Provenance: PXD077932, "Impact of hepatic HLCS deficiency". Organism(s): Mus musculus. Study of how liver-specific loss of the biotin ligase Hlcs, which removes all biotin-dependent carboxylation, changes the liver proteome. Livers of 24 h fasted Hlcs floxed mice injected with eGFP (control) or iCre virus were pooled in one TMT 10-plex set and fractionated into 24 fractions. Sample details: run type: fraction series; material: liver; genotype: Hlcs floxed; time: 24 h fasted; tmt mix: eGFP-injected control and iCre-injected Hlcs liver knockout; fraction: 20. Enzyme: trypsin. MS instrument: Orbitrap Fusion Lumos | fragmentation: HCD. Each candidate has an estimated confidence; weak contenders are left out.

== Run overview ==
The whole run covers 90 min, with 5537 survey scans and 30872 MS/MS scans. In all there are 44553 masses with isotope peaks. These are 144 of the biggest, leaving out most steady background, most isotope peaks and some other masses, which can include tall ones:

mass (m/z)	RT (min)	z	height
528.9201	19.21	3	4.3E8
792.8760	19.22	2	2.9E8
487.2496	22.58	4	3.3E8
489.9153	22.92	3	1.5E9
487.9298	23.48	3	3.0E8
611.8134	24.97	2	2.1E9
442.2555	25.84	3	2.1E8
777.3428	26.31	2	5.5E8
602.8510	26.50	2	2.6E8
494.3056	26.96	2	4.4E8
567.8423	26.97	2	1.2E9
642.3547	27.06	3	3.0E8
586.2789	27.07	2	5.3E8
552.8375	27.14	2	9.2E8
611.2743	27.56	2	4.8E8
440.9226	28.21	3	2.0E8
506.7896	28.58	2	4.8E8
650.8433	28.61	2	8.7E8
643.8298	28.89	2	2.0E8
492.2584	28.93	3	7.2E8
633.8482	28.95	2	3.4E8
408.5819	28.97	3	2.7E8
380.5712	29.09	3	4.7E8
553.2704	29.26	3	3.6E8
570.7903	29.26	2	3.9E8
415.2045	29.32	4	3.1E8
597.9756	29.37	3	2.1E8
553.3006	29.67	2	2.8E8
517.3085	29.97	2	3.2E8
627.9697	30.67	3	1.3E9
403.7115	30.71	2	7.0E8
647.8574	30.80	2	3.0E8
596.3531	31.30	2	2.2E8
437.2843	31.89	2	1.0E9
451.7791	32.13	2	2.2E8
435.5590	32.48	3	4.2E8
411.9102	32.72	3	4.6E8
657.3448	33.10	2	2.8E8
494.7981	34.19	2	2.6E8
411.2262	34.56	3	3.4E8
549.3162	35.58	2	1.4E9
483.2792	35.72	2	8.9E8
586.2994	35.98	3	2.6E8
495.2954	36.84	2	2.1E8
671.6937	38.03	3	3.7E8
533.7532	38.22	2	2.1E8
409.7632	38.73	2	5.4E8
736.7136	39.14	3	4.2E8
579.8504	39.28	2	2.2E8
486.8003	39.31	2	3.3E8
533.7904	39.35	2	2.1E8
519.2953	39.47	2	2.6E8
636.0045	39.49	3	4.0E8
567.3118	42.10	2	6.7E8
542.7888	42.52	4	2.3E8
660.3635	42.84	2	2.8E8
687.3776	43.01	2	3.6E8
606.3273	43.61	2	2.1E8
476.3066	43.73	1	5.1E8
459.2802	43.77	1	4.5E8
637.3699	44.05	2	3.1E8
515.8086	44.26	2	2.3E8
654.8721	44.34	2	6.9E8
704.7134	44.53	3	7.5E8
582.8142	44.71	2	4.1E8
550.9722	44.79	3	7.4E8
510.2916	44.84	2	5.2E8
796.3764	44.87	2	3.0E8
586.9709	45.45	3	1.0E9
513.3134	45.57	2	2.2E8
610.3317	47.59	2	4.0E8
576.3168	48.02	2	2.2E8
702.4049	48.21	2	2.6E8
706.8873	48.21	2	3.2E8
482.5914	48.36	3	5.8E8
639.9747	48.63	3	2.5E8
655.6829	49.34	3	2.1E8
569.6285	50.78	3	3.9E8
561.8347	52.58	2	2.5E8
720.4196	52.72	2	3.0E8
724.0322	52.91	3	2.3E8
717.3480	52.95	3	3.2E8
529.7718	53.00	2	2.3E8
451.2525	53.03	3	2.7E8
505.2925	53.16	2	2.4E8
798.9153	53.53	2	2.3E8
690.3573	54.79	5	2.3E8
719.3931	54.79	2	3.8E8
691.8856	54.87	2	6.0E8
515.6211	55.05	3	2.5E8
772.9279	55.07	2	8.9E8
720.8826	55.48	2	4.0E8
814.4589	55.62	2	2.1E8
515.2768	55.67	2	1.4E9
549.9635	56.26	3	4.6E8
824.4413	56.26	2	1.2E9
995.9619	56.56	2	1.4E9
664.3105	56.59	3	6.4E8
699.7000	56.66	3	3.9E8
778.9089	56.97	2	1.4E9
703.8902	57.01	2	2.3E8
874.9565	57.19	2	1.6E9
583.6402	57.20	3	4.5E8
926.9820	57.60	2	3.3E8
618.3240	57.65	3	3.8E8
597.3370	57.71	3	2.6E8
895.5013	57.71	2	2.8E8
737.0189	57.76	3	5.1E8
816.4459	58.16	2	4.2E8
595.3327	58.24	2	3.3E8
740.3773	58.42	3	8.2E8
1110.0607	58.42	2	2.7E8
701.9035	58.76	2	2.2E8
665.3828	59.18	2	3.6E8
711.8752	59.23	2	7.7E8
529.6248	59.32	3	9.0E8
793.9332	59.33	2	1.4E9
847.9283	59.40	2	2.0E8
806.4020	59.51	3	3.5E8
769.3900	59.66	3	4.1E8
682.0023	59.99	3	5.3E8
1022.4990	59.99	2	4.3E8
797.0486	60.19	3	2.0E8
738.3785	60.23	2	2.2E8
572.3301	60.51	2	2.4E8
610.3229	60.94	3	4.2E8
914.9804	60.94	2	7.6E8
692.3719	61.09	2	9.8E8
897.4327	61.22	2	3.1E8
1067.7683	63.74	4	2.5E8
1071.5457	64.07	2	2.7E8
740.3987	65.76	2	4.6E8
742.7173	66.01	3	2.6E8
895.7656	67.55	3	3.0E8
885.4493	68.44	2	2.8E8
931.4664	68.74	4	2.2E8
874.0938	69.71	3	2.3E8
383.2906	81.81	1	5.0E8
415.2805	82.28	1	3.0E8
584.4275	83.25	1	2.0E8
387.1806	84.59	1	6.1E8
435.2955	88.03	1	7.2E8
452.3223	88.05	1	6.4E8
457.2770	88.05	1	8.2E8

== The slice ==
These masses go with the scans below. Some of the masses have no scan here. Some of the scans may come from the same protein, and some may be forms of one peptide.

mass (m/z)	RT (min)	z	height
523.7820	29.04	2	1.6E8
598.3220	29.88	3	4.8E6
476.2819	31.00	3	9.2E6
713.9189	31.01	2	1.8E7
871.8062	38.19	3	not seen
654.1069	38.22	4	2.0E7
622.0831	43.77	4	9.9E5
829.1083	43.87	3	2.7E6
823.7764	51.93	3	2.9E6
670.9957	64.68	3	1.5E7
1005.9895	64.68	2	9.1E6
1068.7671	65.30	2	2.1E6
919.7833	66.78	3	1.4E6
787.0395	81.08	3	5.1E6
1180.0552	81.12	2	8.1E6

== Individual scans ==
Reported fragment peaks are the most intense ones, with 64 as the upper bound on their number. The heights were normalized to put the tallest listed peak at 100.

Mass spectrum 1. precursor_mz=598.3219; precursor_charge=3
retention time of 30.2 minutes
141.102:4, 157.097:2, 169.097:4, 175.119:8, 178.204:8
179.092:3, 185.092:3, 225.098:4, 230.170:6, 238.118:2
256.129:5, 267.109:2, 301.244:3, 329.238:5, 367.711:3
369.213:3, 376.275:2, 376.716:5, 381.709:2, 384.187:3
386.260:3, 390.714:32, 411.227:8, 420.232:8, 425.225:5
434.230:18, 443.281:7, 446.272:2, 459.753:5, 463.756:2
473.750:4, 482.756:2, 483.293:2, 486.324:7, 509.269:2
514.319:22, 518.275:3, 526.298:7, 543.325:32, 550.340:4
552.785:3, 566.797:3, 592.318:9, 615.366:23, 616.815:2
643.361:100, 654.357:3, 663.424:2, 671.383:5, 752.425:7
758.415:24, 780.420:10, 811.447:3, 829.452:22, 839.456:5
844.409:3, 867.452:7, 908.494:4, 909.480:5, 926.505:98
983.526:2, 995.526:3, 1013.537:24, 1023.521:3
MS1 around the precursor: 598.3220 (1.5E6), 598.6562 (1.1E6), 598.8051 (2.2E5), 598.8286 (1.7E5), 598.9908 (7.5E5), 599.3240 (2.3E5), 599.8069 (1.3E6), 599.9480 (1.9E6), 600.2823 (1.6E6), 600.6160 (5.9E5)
Marked peaks: 175.119 (y1+), 446.272 (y4+), 543.325 (y5+), 671.383 (y6+), 758.415 (y7+), 829.452 (y8+), 926.505 (y9+), 463.756 (y9++), 1013.537 (y10+), 329.238 (b1+), 386.260 (b2+), 443.281 (b3+), 514.319 (b4+), 643.361 (b5+), 780.420 (b6+), 390.714 (b6++), 867.452 (b7+), 434.230 (b7++), 482.756 (b8++), 518.275 (b9++), 526.298 (y5-NH3+), 654.357 (y6-NH3+), 811.447 (y8-H2O+), 908.494 (y9-H2O+), 909.480 (y9-NH3+), 995.526 (y10-H2O+), 566.797 (y11-H2O++), 381.709 (b6-H2O++), 425.225 (b7-H2O++), 473.750 (b8-H2O++), 509.269 (b9-H2O++), 552.785 (b10-H2O++), 616.815 (b11-H2O++), 301.244 (a1+), 486.324 (a4+), 615.366 (a5+), 752.425 (a6+), 839.456 (a7+), 592.318 (precursor-H2O+++), 141.102 (internal-PA-CO), 157.097 (internal-SP-CO), 169.097 (internal-PA), 185.092 (internal-SP), 225.098 (internal-HS), 238.118 (internal-SPA-H2O), 256.129 (internal-SPA), 267.109 (internal-EH), 369.213 (internal-PSLA), 384.187 (internal-PASQ), 230.170 (cleaved tag)
Candidate sequences:
- (tmt)-VGGAEHSPASQPSLAR, firm, 99%
Protein: Lipase maturation factor 1 (Lmf1, Q3U3R4)

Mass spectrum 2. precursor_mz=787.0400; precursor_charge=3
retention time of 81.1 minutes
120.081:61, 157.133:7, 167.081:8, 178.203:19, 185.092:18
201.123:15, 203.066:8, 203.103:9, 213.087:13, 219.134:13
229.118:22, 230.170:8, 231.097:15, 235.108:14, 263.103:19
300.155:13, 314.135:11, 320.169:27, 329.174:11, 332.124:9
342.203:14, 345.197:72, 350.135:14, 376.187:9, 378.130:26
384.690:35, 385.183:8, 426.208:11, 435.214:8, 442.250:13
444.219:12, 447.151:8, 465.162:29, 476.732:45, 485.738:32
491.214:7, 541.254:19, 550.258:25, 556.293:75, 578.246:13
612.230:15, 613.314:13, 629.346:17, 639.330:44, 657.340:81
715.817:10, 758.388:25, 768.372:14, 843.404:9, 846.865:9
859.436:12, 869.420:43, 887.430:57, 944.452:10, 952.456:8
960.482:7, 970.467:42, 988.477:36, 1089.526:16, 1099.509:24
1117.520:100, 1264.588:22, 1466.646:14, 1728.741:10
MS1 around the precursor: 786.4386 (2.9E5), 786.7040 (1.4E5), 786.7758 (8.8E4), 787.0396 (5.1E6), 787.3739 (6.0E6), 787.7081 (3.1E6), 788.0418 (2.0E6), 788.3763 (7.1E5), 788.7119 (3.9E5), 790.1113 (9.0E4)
Marked peaks: 219.134 (y2+), 345.197 (b1+), 442.250 (b2+), 556.293 (b3+), 657.340 (b4+), 887.430 (b6+), 988.477 (b7+), 1117.520 (b8+), 1264.588 (b9+), 1466.646 (b11+), 1728.741 (b13+), 201.123 (y2-H2O+), 639.330 (b4-H2O+), 768.372 (b5-H2O+), 869.420 (b6-H2O+), 970.467 (b7-H2O+), 1099.509 (b8-H2O+), 629.346 (a4+), 859.436 (a6+), 960.482 (a7+), 1089.526 (a8+), 185.092 (internal-TT-H2O), 203.066 (internal-SD), 203.103 (internal-TT), 213.087 (internal-TE-H2O), 229.118 (internal-DL), 231.097 (internal-TE), 235.108 (internal-FS), 263.103 (internal-DF), 300.155 (internal-LDA), 332.124 (internal-FSD-H2O), 342.203 (internal-DLL), 350.135 (internal-FSD), 376.187 (internal-FDL), 378.130 (internal-DFD), 465.162 (internal-SDFD), 491.214 (internal-DFDL), 120.081 (F immonium), 230.170 (cleaved tag)
Candidate sequences:
- (tmt)-DPNTETTEFSDFDLLDALS, firm, 99%
Protein: Kininogen-1 (Kng1, O08677)

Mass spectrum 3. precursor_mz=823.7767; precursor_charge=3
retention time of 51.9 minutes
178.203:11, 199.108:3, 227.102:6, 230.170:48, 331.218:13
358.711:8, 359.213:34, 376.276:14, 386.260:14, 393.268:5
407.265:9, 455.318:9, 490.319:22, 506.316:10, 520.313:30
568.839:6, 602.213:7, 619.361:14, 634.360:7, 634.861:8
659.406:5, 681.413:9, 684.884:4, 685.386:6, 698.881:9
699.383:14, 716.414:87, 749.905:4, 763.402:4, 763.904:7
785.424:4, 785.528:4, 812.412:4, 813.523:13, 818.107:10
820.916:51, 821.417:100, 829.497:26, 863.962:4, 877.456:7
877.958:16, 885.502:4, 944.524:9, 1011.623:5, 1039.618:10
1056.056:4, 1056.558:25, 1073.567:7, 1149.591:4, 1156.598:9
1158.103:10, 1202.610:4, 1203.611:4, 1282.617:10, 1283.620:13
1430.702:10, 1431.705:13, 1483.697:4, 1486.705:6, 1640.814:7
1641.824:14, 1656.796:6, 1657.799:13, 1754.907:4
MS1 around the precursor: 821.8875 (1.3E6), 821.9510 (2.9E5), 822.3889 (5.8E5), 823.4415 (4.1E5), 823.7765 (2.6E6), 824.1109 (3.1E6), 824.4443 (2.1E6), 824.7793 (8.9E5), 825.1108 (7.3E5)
Marked peaks: 376.276 (y1+), 490.319 (y2+), 619.361 (y3+), 716.414 (y4+), 358.711 (y4++), 829.497 (y5+), 944.524 (y6+), 1073.567 (y7+), 1202.610 (y8+), 1430.702 (y10+), 1656.796 (y12+), 1056.056 (y14++), 359.213 (b1+), 813.523 (b3+), 407.265 (b3++), 1039.618 (b5+), 520.313 (b5++), 568.839 (b6++), 634.360 (b7++), 698.881 (b8++), 763.402 (b9++), 1640.814 (b10+), 820.916 (b10++), 877.456 (b11++), 699.383 (y4-NH3+), 331.218 (a1+), 785.528 (a3+), 1011.623 (a5+), 818.107 (precursor-NH3+++), 199.108 (internal-PE-CO), 227.102 (internal-PE), 455.318 (internal-PK(tmt)), 602.213 (internal-PMEED), 681.413 (internal-PK(tmt)PE), 230.170 (cleaved tag), 634.861 (b7++ 13C), 763.904 (b9++ 13C), 821.417 (b10++ 13C), 1203.611 (y8+ 13C), 1431.705 (y10+ 13C), 1641.824 (b10+ 13C)
Candidate sequences:
- (tmt)-EPK(tmt)PEPMEEDLPENK(tmt), firm, 99%
Protein: Stress-induced-phosphoprotein 1 (Stip1, Q60864)

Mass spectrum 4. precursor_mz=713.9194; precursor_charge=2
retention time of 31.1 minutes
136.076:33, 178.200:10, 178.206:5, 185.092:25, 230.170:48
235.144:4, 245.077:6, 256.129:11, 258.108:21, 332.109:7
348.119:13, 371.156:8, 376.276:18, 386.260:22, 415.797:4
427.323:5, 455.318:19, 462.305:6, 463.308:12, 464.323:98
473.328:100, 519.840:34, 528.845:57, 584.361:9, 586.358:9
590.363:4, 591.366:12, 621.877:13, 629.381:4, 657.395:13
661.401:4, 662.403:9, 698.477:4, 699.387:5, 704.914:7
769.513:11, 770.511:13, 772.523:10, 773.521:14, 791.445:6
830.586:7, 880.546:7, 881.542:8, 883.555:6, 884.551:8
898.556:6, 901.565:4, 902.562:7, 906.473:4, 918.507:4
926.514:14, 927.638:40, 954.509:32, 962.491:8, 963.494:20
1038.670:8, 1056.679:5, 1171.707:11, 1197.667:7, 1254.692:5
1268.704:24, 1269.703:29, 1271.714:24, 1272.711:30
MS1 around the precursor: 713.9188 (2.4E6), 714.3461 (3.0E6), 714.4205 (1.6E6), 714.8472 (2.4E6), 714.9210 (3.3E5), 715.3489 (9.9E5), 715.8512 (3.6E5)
Marked peaks: 376.276 (y1+), 473.328 (y2+), 830.586 (y3+), 927.638 (y4+), 464.323 (y4++), 1056.679 (y5+), 528.845 (y5++), 1171.707 (y6+), 586.358 (y6++), 621.877 (y7++), 657.395 (y8++), 185.092 (b2+), 256.129 (b3+), 371.156 (b4+), 954.509 (b7+), 455.318 (y2-H2O+), 1038.670 (y5-H2O+), 519.840 (y5-H2O++), 926.514 (a7+), 704.914 (precursor-H2O++), 245.077 (internal-DE), 258.108 (internal-AAD), 584.361 (internal-EPK(tmt)), 699.387 (internal-DEPK(tmt)), 230.170 (cleaved tag)
Candidate sequences:
- (ac)-AAADEPK(tmt)PK(tmt), firm, 99%
Protein: Adenosine kinase (Adk, P55264)

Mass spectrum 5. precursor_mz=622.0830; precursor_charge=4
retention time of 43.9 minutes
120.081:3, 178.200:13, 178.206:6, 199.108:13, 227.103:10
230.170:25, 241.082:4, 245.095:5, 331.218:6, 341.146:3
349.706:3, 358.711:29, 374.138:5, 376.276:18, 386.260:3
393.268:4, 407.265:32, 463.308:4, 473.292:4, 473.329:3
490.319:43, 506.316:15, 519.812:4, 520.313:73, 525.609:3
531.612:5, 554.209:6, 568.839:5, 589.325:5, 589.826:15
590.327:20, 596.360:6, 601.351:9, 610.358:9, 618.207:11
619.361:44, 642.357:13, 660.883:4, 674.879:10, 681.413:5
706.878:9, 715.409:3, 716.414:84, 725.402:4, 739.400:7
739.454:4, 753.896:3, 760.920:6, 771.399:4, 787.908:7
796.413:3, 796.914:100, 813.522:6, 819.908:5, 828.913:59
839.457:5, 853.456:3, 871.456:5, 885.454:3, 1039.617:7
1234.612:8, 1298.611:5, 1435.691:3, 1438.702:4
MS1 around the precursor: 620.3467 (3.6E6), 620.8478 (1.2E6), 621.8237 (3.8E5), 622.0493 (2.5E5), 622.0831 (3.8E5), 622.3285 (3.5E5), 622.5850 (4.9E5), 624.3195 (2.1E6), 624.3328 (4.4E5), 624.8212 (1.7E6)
Compared with scan 3, this peptide measures about 15.99 Da heavier. Recurring here: scan 3's b5+, b5++, b6++, y1+, y2+, y3+, y4+ and y4++. Shifted by that mass, divided by the ion's charge: that scan's b7++ to 642.357, b8++ to 706.878, b9++ to 771.399, b10++ to 828.913, b11++ to 885.454.
Marked peaks: 376.276 (y1+), 490.319 (y2+), 619.361 (y3+), 716.414 (y4+), 358.711 (y4++), 813.522 (b3+), 407.265 (b3++), 1039.617 (b5+), 520.313 (b5++), 568.839 (b6++), 642.357 (b7++), 706.878 (b8++), 771.399 (b9++), 828.913 (b10++), 885.454 (b11++), 473.292 (y2-NH3+), 601.351 (y3-H2O+), 349.706 (y4-H2O++), 819.908 (b10-H2O++), 331.218 (a1+), 199.108 (internal-PE-CO), 227.103 (internal-PE), 245.095 (internal-PM(ox)), 341.146 (internal-PEN), 374.138 (internal-EPM(ox)), 618.207 (internal-PM(ox)EED), 681.413 (internal-PK(tmt)PE), 230.170 (cleaved tag)
Candidate sequences:
- (tmt)-EPK(tmt)PEPM(ox)EEDLPENK(tmt), firm, 99%
Protein: Stress-induced-phosphoprotein 1 (Stip1, Q60864)

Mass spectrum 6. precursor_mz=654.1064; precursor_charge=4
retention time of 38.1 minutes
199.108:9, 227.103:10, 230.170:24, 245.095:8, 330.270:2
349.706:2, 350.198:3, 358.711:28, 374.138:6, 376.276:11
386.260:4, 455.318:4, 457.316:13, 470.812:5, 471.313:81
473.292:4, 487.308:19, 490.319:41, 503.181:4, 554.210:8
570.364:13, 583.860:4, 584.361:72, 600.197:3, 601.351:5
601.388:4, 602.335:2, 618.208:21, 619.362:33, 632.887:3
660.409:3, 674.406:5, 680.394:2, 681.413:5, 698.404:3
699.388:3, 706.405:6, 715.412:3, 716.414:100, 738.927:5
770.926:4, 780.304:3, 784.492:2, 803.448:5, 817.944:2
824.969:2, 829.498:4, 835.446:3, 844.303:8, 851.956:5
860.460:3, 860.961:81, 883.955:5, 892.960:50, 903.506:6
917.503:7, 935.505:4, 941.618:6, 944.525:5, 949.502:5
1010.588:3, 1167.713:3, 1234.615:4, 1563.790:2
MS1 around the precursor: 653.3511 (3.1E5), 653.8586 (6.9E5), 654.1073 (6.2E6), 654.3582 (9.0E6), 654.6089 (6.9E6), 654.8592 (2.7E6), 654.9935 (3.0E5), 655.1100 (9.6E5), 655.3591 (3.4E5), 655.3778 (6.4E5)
Against scan 5, the neutral mass is about 128.09 Da heavier. Shared peaks include scan 5's y1+, y2+, y3+, y4+ and y4++. Shifted by that mass, divided by the ion's charge: scan 5's b3+ to 941.618 (b4+ here), b3++ to 471.313 (b4++ here), b5+ to 1167.713 (b6+ here), b6++ to 632.887 (b7++ here), b7++ to 706.405 (b8++ here).
Marked peaks: 376.276 (y1+), 490.319 (y2+), 619.362 (y3+), 716.414 (y4+), 358.711 (y4++), 829.498 (y5+), 944.525 (y6+), 487.308 (b2+), 584.361 (b3+), 941.618 (b4+), 471.313 (b4++), 1167.713 (b6+), 632.887 (b7++), 706.405 (b8++), 770.926 (b9++), 835.446 (b10++), 892.960 (b11++), 949.502 (b12++), 473.292 (y2-NH3+), 601.351 (y3-H2O+), 602.335 (y3-NH3+), 698.404 (y4-H2O+), 699.388 (y4-NH3+), 349.706 (y4-H2O++), 350.198 (y4-NH3++), 883.955 (b11-H2O++), 330.270 (a1+), 199.108 (internal-EP-CO), 227.103 (internal-EP), 245.095 (internal-PM(ox)), 374.138 (internal-EPM(ox)), 455.318 (internal-PK(tmt)), 503.181 (internal-EPM(ox)E), 618.208 (internal-PM(ox)EED), 681.413 (internal-EPK(tmt)P), 230.170 (cleaved tag)
Candidate sequences:
- (tmt)-KEPK(tmt)PEPM(ox)EEDLPENK(tmt), fair, 75%
- K(tmt)EPK(tmt)PEPM(ox)EEDLPENK(tmt), speculative, 20%
Too few site-determining ions to place the modification firmly.
Protein: Stress-induced-phosphoprotein 1 (Stip1, Q60864)

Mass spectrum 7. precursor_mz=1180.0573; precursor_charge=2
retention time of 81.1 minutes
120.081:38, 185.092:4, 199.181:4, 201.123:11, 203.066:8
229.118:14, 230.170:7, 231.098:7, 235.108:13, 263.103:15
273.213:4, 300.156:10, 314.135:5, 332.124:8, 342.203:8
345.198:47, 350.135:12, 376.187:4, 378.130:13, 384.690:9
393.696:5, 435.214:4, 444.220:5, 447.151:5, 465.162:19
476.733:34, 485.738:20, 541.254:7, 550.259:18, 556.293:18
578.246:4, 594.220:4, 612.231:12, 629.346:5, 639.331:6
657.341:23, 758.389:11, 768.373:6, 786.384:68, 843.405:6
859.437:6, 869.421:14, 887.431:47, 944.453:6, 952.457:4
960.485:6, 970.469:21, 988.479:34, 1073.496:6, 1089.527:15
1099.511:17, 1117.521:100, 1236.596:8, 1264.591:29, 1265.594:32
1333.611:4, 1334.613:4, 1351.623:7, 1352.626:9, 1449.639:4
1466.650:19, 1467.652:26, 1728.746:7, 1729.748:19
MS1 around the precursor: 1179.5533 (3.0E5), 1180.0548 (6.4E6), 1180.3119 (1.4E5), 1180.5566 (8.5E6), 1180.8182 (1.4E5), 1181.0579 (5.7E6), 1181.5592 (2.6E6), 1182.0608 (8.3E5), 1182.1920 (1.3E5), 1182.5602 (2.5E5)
The same neutral mass as scan 2, at another charge and at about the same time. Shared peaks include that scan's b3+, b4+, b6+, b7+, b8+, b9+, b11+ and b13+.
Marked peaks: 345.198 (b1+), 556.293 (b3+), 657.341 (b4+), 786.384 (b5+), 887.431 (b6+), 988.479 (b7+), 1117.521 (b8+), 1264.591 (b9+), 1351.623 (b10+), 1466.650 (b11+), 1728.746 (b13+), 201.123 (y2-H2O+), 639.331 (b4-H2O+), 768.373 (b5-H2O+), 869.421 (b6-H2O+), 970.469 (b7-H2O+), 1099.511 (b8-H2O+), 1333.611 (b10-H2O+), 629.346 (a4+), 758.389 (a5+), 859.437 (a6+), 960.485 (a7+), 1089.527 (a8+), 1236.596 (a9+), 203.066 (internal-SD), 229.118 (internal-DL), 231.098 (internal-TE), 235.108 (internal-FS), 263.103 (internal-DF), 300.156 (internal-LDA), 332.124 (internal-FSD-H2O), 342.203 (internal-DLL), 350.135 (internal-FSD), 376.187 (internal-FDL), 378.130 (internal-DFD), 465.162 (internal-SDFD), 120.081 (F immonium), 230.170 (cleaved tag), 1265.594 (b9+ 13C), 1334.613 (b10-H2O+ 13C), 1352.626 (b10+ 13C), 1467.652 (b11+ 13C)
Candidate sequences:
- (tmt)-DPNTETTEFSDFDLLDALS, firm, 99%
Protein: Kininogen-1 (Kng1, O08677)

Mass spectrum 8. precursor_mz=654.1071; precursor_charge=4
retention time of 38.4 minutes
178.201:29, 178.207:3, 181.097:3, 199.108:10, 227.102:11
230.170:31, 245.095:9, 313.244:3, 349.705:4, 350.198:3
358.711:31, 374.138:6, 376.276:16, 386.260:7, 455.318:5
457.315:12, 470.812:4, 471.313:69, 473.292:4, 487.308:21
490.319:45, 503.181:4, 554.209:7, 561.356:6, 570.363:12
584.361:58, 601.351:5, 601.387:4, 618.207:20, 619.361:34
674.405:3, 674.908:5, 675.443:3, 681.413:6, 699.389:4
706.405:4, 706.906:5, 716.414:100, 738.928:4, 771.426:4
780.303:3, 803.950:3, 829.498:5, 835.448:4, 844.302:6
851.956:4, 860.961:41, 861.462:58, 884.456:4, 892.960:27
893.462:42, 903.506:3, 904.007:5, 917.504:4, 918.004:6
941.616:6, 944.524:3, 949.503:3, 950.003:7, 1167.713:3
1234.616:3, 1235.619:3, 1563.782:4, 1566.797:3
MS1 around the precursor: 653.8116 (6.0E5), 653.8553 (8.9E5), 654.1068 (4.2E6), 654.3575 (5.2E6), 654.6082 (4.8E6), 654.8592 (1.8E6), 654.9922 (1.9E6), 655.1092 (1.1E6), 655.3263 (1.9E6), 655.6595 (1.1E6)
Compared with scan 5, the neutral mass is about 128.10 Da heavier. Recurring here: that scan's y1+, y2+, y3+, y4+ and y4++. Moved by the same mass, divided by the ion's charge: scan 5's b3+ to 941.616 (b4+ here), b3++ to 471.313 (b4++ here), b5+ to 1167.713 (b6+ here), b7++ to 706.405 (b8++ here), b9++ to 835.448 (b10++ here).
Marked peaks: 376.276 (y1+), 490.319 (y2+), 619.361 (y3+), 716.414 (y4+), 358.711 (y4++), 829.498 (y5+), 944.524 (y6+), 487.308 (b2+), 584.361 (b3+), 941.616 (b4+), 471.313 (b4++), 1167.713 (b6+), 706.405 (b8++), 835.448 (b10++), 892.960 (b11++), 949.503 (b12++), 473.292 (y2-NH3+), 601.351 (y3-H2O+), 699.389 (y4-NH3+), 349.705 (y4-H2O++), 350.198 (y4-NH3++), 884.456 (b11-NH3++), 199.108 (internal-EP-CO), 227.102 (internal-EP), 245.095 (internal-PM(ox)), 374.138 (internal-EPM(ox)), 455.318 (internal-PK(tmt)), 503.181 (internal-EPM(ox)E), 618.207 (internal-PM(ox)EED), 681.413 (internal-EPK(tmt)P), 230.170 (cleaved tag), 706.906 (b8++ 13C), 893.462 (b11++ 13C), 950.003 (b12++ 13C)
Candidate sequences:
- (tmt)-KEPK(tmt)PEPM(ox)EEDLPENK(tmt), fair, 65%
- K(tmt)EPK(tmt)PEPM(ox)EEDLPENK(tmt), speculative, 35%
Too few site-determining ions to place the modification firmly.
Protein: Stress-induced-phosphoprotein 1 (Stip1, Q60864)

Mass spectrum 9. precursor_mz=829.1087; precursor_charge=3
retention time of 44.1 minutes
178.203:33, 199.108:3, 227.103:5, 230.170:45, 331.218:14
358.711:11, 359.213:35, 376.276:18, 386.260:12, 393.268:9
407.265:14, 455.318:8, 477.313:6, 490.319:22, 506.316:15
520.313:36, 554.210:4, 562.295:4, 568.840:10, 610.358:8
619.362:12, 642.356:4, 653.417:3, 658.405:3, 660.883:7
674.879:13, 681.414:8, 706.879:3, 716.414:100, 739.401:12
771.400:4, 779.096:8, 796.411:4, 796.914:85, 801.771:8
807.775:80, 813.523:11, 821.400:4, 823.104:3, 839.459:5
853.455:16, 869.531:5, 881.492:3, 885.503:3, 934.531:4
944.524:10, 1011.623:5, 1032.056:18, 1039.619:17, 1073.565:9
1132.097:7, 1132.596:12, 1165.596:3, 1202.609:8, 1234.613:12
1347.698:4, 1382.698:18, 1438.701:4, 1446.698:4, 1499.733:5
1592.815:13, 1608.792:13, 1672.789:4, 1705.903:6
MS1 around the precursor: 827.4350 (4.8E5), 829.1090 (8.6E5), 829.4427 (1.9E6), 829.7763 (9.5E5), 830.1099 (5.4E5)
Same neutral mass as scan 5, in a different charge state and at about the same time. Recurring here: that scan's b7++, b8++, b9++, y1+, y2+, y3+, y4+ and y4++.
Marked peaks: 376.276 (y1+), 490.319 (y2+), 619.362 (y3+), 716.414 (y4+), 358.711 (y4++), 944.524 (y6+), 1073.565 (y7+), 1202.609 (y8+), 1446.698 (y10+), 1672.789 (y12+), 359.213 (b1+), 813.523 (b3+), 407.265 (b3++), 1039.619 (b5+), 520.313 (b5++), 568.840 (b6++), 642.356 (b7++), 706.879 (b8++), 771.400 (b9++), 1382.698 (y10-CH4SO+), 1608.792 (y12-CH4SO+), 1592.815 (b10-CH4SO+), 1705.903 (b11-CH4SO+), 331.218 (a1+), 1011.623 (a5+), 807.775 (precursor-CH4SO+++), 823.104 (precursor-H2O+++), 681.414 (internal-PK(tmt)PE), 230.170 (cleaved tag)
Candidate sequences:
- (tmt)-EPK(tmt)PEPM(ox)EEDLPENK(tmt), firm, 99%
Protein: Stress-induced-phosphoprotein 1 (Stip1, Q60864)

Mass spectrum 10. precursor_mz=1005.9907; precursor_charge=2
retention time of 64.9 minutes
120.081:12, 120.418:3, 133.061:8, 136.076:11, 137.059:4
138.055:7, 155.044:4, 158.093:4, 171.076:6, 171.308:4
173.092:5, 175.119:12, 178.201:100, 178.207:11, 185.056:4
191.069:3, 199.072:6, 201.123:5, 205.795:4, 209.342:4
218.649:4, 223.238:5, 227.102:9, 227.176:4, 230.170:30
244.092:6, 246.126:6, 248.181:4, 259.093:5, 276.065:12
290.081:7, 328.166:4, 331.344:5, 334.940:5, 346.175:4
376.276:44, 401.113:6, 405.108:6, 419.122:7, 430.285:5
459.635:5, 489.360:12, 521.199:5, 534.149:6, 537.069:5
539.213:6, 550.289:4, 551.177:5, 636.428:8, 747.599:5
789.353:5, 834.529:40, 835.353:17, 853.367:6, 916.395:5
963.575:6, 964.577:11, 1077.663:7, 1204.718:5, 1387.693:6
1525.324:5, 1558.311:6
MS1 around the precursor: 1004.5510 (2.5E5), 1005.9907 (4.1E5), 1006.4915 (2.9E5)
Marked peaks: 376.276 (y1+), 489.360 (y2+), 636.428 (y3+), 834.529 (y5+), 963.575 (y6+), 1204.718 (y8+), 276.065 (b2+), 405.108 (b3+), 534.149 (b4+), 328.166 (internal-PTF-H2O), 346.175 (internal-PTF), 401.113 (internal-C(cam)EE-H2O), 419.122 (internal-C(cam)EE), 120.081 (F immonium), 230.170 (cleaved tag)
Candidate sequences:
- DC(cam)EEC(cam)IQLEPTFIK(tmt), firm, 99%
Protein: Stress-induced-phosphoprotein 1 (Stip1, Q60864)

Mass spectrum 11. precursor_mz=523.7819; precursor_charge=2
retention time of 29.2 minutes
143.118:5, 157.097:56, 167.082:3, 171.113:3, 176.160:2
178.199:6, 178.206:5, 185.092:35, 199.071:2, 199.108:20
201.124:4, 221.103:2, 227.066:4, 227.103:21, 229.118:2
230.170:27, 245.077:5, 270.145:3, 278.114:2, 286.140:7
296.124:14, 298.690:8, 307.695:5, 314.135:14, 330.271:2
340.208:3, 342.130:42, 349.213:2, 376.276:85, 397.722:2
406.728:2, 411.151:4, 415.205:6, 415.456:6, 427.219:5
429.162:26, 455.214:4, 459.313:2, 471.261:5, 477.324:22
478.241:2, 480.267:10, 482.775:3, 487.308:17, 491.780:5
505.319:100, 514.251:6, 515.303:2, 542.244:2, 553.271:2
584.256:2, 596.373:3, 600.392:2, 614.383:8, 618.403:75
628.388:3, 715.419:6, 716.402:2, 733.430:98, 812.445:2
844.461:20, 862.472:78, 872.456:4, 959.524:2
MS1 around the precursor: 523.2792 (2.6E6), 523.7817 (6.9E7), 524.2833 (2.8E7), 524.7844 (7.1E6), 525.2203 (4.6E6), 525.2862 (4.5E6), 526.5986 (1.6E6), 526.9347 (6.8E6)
Marked peaks: 376.276 (y1+), 505.319 (y2+), 618.403 (y3+), 733.430 (y4+), 862.472 (y5+), 959.524 (y6+), 480.267 (y6++), 185.092 (b2+), 314.135 (b3+), 429.162 (b4+), 542.244 (b5+), 487.308 (y2-H2O+), 600.392 (y3-H2O+), 715.419 (y4-H2O+), 716.402 (y4-NH3+), 844.461 (y5-H2O+), 471.261 (y6-H2O++), 167.082 (b2-H2O+), 296.124 (b3-H2O+), 411.151 (b4-H2O+), 157.097 (a2+), 286.140 (a3+), 514.251 (a5+), 199.108 (internal-PE-CO), 201.124 (internal-DL-CO), 227.066 (internal-ED-H2O), 227.103 (internal-PE), 229.118 (internal-DL), 245.077 (internal-ED), 342.130 (internal-PED), 455.214 (internal-PEDL), 584.256 (internal-PEDLE), 230.170 (cleaved tag)
Candidate sequences:
- SPEDLEK(tmt), firm, 99%
Protein: Glucose-6-phosphate isomerase (Gpi, P06745) (or a close relative)

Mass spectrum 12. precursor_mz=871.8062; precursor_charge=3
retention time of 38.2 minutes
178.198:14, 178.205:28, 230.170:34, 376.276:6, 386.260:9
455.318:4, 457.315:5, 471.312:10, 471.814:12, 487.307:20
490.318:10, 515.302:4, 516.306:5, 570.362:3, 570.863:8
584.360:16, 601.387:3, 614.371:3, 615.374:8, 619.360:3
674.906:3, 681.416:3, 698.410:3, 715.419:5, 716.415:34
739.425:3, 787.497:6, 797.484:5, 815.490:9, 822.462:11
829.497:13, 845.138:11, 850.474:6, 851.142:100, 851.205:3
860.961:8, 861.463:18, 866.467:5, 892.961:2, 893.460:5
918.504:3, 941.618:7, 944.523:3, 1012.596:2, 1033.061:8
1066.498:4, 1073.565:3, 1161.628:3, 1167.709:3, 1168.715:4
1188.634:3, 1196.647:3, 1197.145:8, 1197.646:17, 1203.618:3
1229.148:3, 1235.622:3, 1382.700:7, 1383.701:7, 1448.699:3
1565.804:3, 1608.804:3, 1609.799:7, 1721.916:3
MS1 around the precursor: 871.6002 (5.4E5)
Relative to scan 9, this peptide measures about 128.09 Da heavier. The peaks in common include scan 9's y1+, y2+, y3+, y4+, y6+ and y7+. Shifted by that mass, divided by the ion's charge: scan 9's b1+ to 487.307 (b2+ here), b3+ to 941.618 (b4+ here), b3++ to 471.312 (b4++ here), b5+ to 1167.709 (b6+ here).
Marked peaks: 376.276 (y1+), 490.318 (y2+), 619.360 (y3+), 716.415 (y4+), 829.497 (y5+), 944.523 (y6+), 1073.565 (y7+), 487.307 (b2+), 584.360 (b3+), 941.618 (b4+), 471.312 (b4++), 1167.709 (b6+), 892.961 (b11++), 1382.700 (y10-CH4SO+), 1608.804 (y12-CH4SO+), 850.474 (precursor-CH4SO+++), 681.416 (internal-EPK(tmt)P), 230.170 (cleaved tag), 471.814 (b4++ 13C), 893.460 (b11++ 13C), 1168.715 (b6+ 13C), 1383.701 (y10-CH4SO+ 13C)
Candidate sequences:
- K(tmt)EPK(tmt)PEPM(ox)EEDLPENK(tmt), fair, 70%
- (tmt)-KEPK(tmt)PEPM(ox)EEDLPENK(tmt), speculative, 25%
Too few site-determining ions to place the modification firmly.
Protein: Stress-induced-phosphoprotein 1 (Stip1, Q60864)

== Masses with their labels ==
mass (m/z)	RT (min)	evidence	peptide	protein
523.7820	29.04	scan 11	SPEDLEK(tmt)	Gpi (or a close relative)
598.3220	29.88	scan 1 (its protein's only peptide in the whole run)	(tmt)-VGGAEHSPASQPSLAR	Lmf1 (rests on one peptide)
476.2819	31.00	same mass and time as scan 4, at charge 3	(ac)-AAADEPK(tmt)PK(tmt)	Adk
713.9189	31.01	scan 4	(ac)-AAADEPK(tmt)PK(tmt)	Adk
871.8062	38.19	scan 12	K(tmt)EPK(tmt)PEPM(ox)EEDLPENK(tmt) (site uncertain)	Stip1
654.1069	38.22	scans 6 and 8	(tmt)-KEPK(tmt)PEPM(ox)EEDLPENK(tmt) (site uncertain)	Stip1
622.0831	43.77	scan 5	(tmt)-EPK(tmt)PEPM(ox)EEDLPENK(tmt)	Stip1
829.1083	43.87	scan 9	(tmt)-EPK(tmt)PEPM(ox)EEDLPENK(tmt)	Stip1
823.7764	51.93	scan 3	(tmt)-EPK(tmt)PEPMEEDLPENK(tmt)	Stip1
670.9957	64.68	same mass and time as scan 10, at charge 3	DC(cam)EEC(cam)IQLEPTFIK(tmt)	Stip1
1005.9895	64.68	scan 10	DC(cam)EEC(cam)IQLEPTFIK(tmt)	Stip1
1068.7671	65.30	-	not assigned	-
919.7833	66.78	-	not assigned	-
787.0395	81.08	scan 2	(tmt)-DPNTETTEFSDFDLLDALS	Kng1
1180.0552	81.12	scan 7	(tmt)-DPNTETTEFSDFDLLDALS	Kng1

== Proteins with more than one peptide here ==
- Scans 3, 5, 6, 8, 9, 10 and 12: 3 peptides of Stress-induced-phosphoprotein 1 (Stip1, Q60864). These scans cover residues 207-222 and 416-429 of its 543 residues.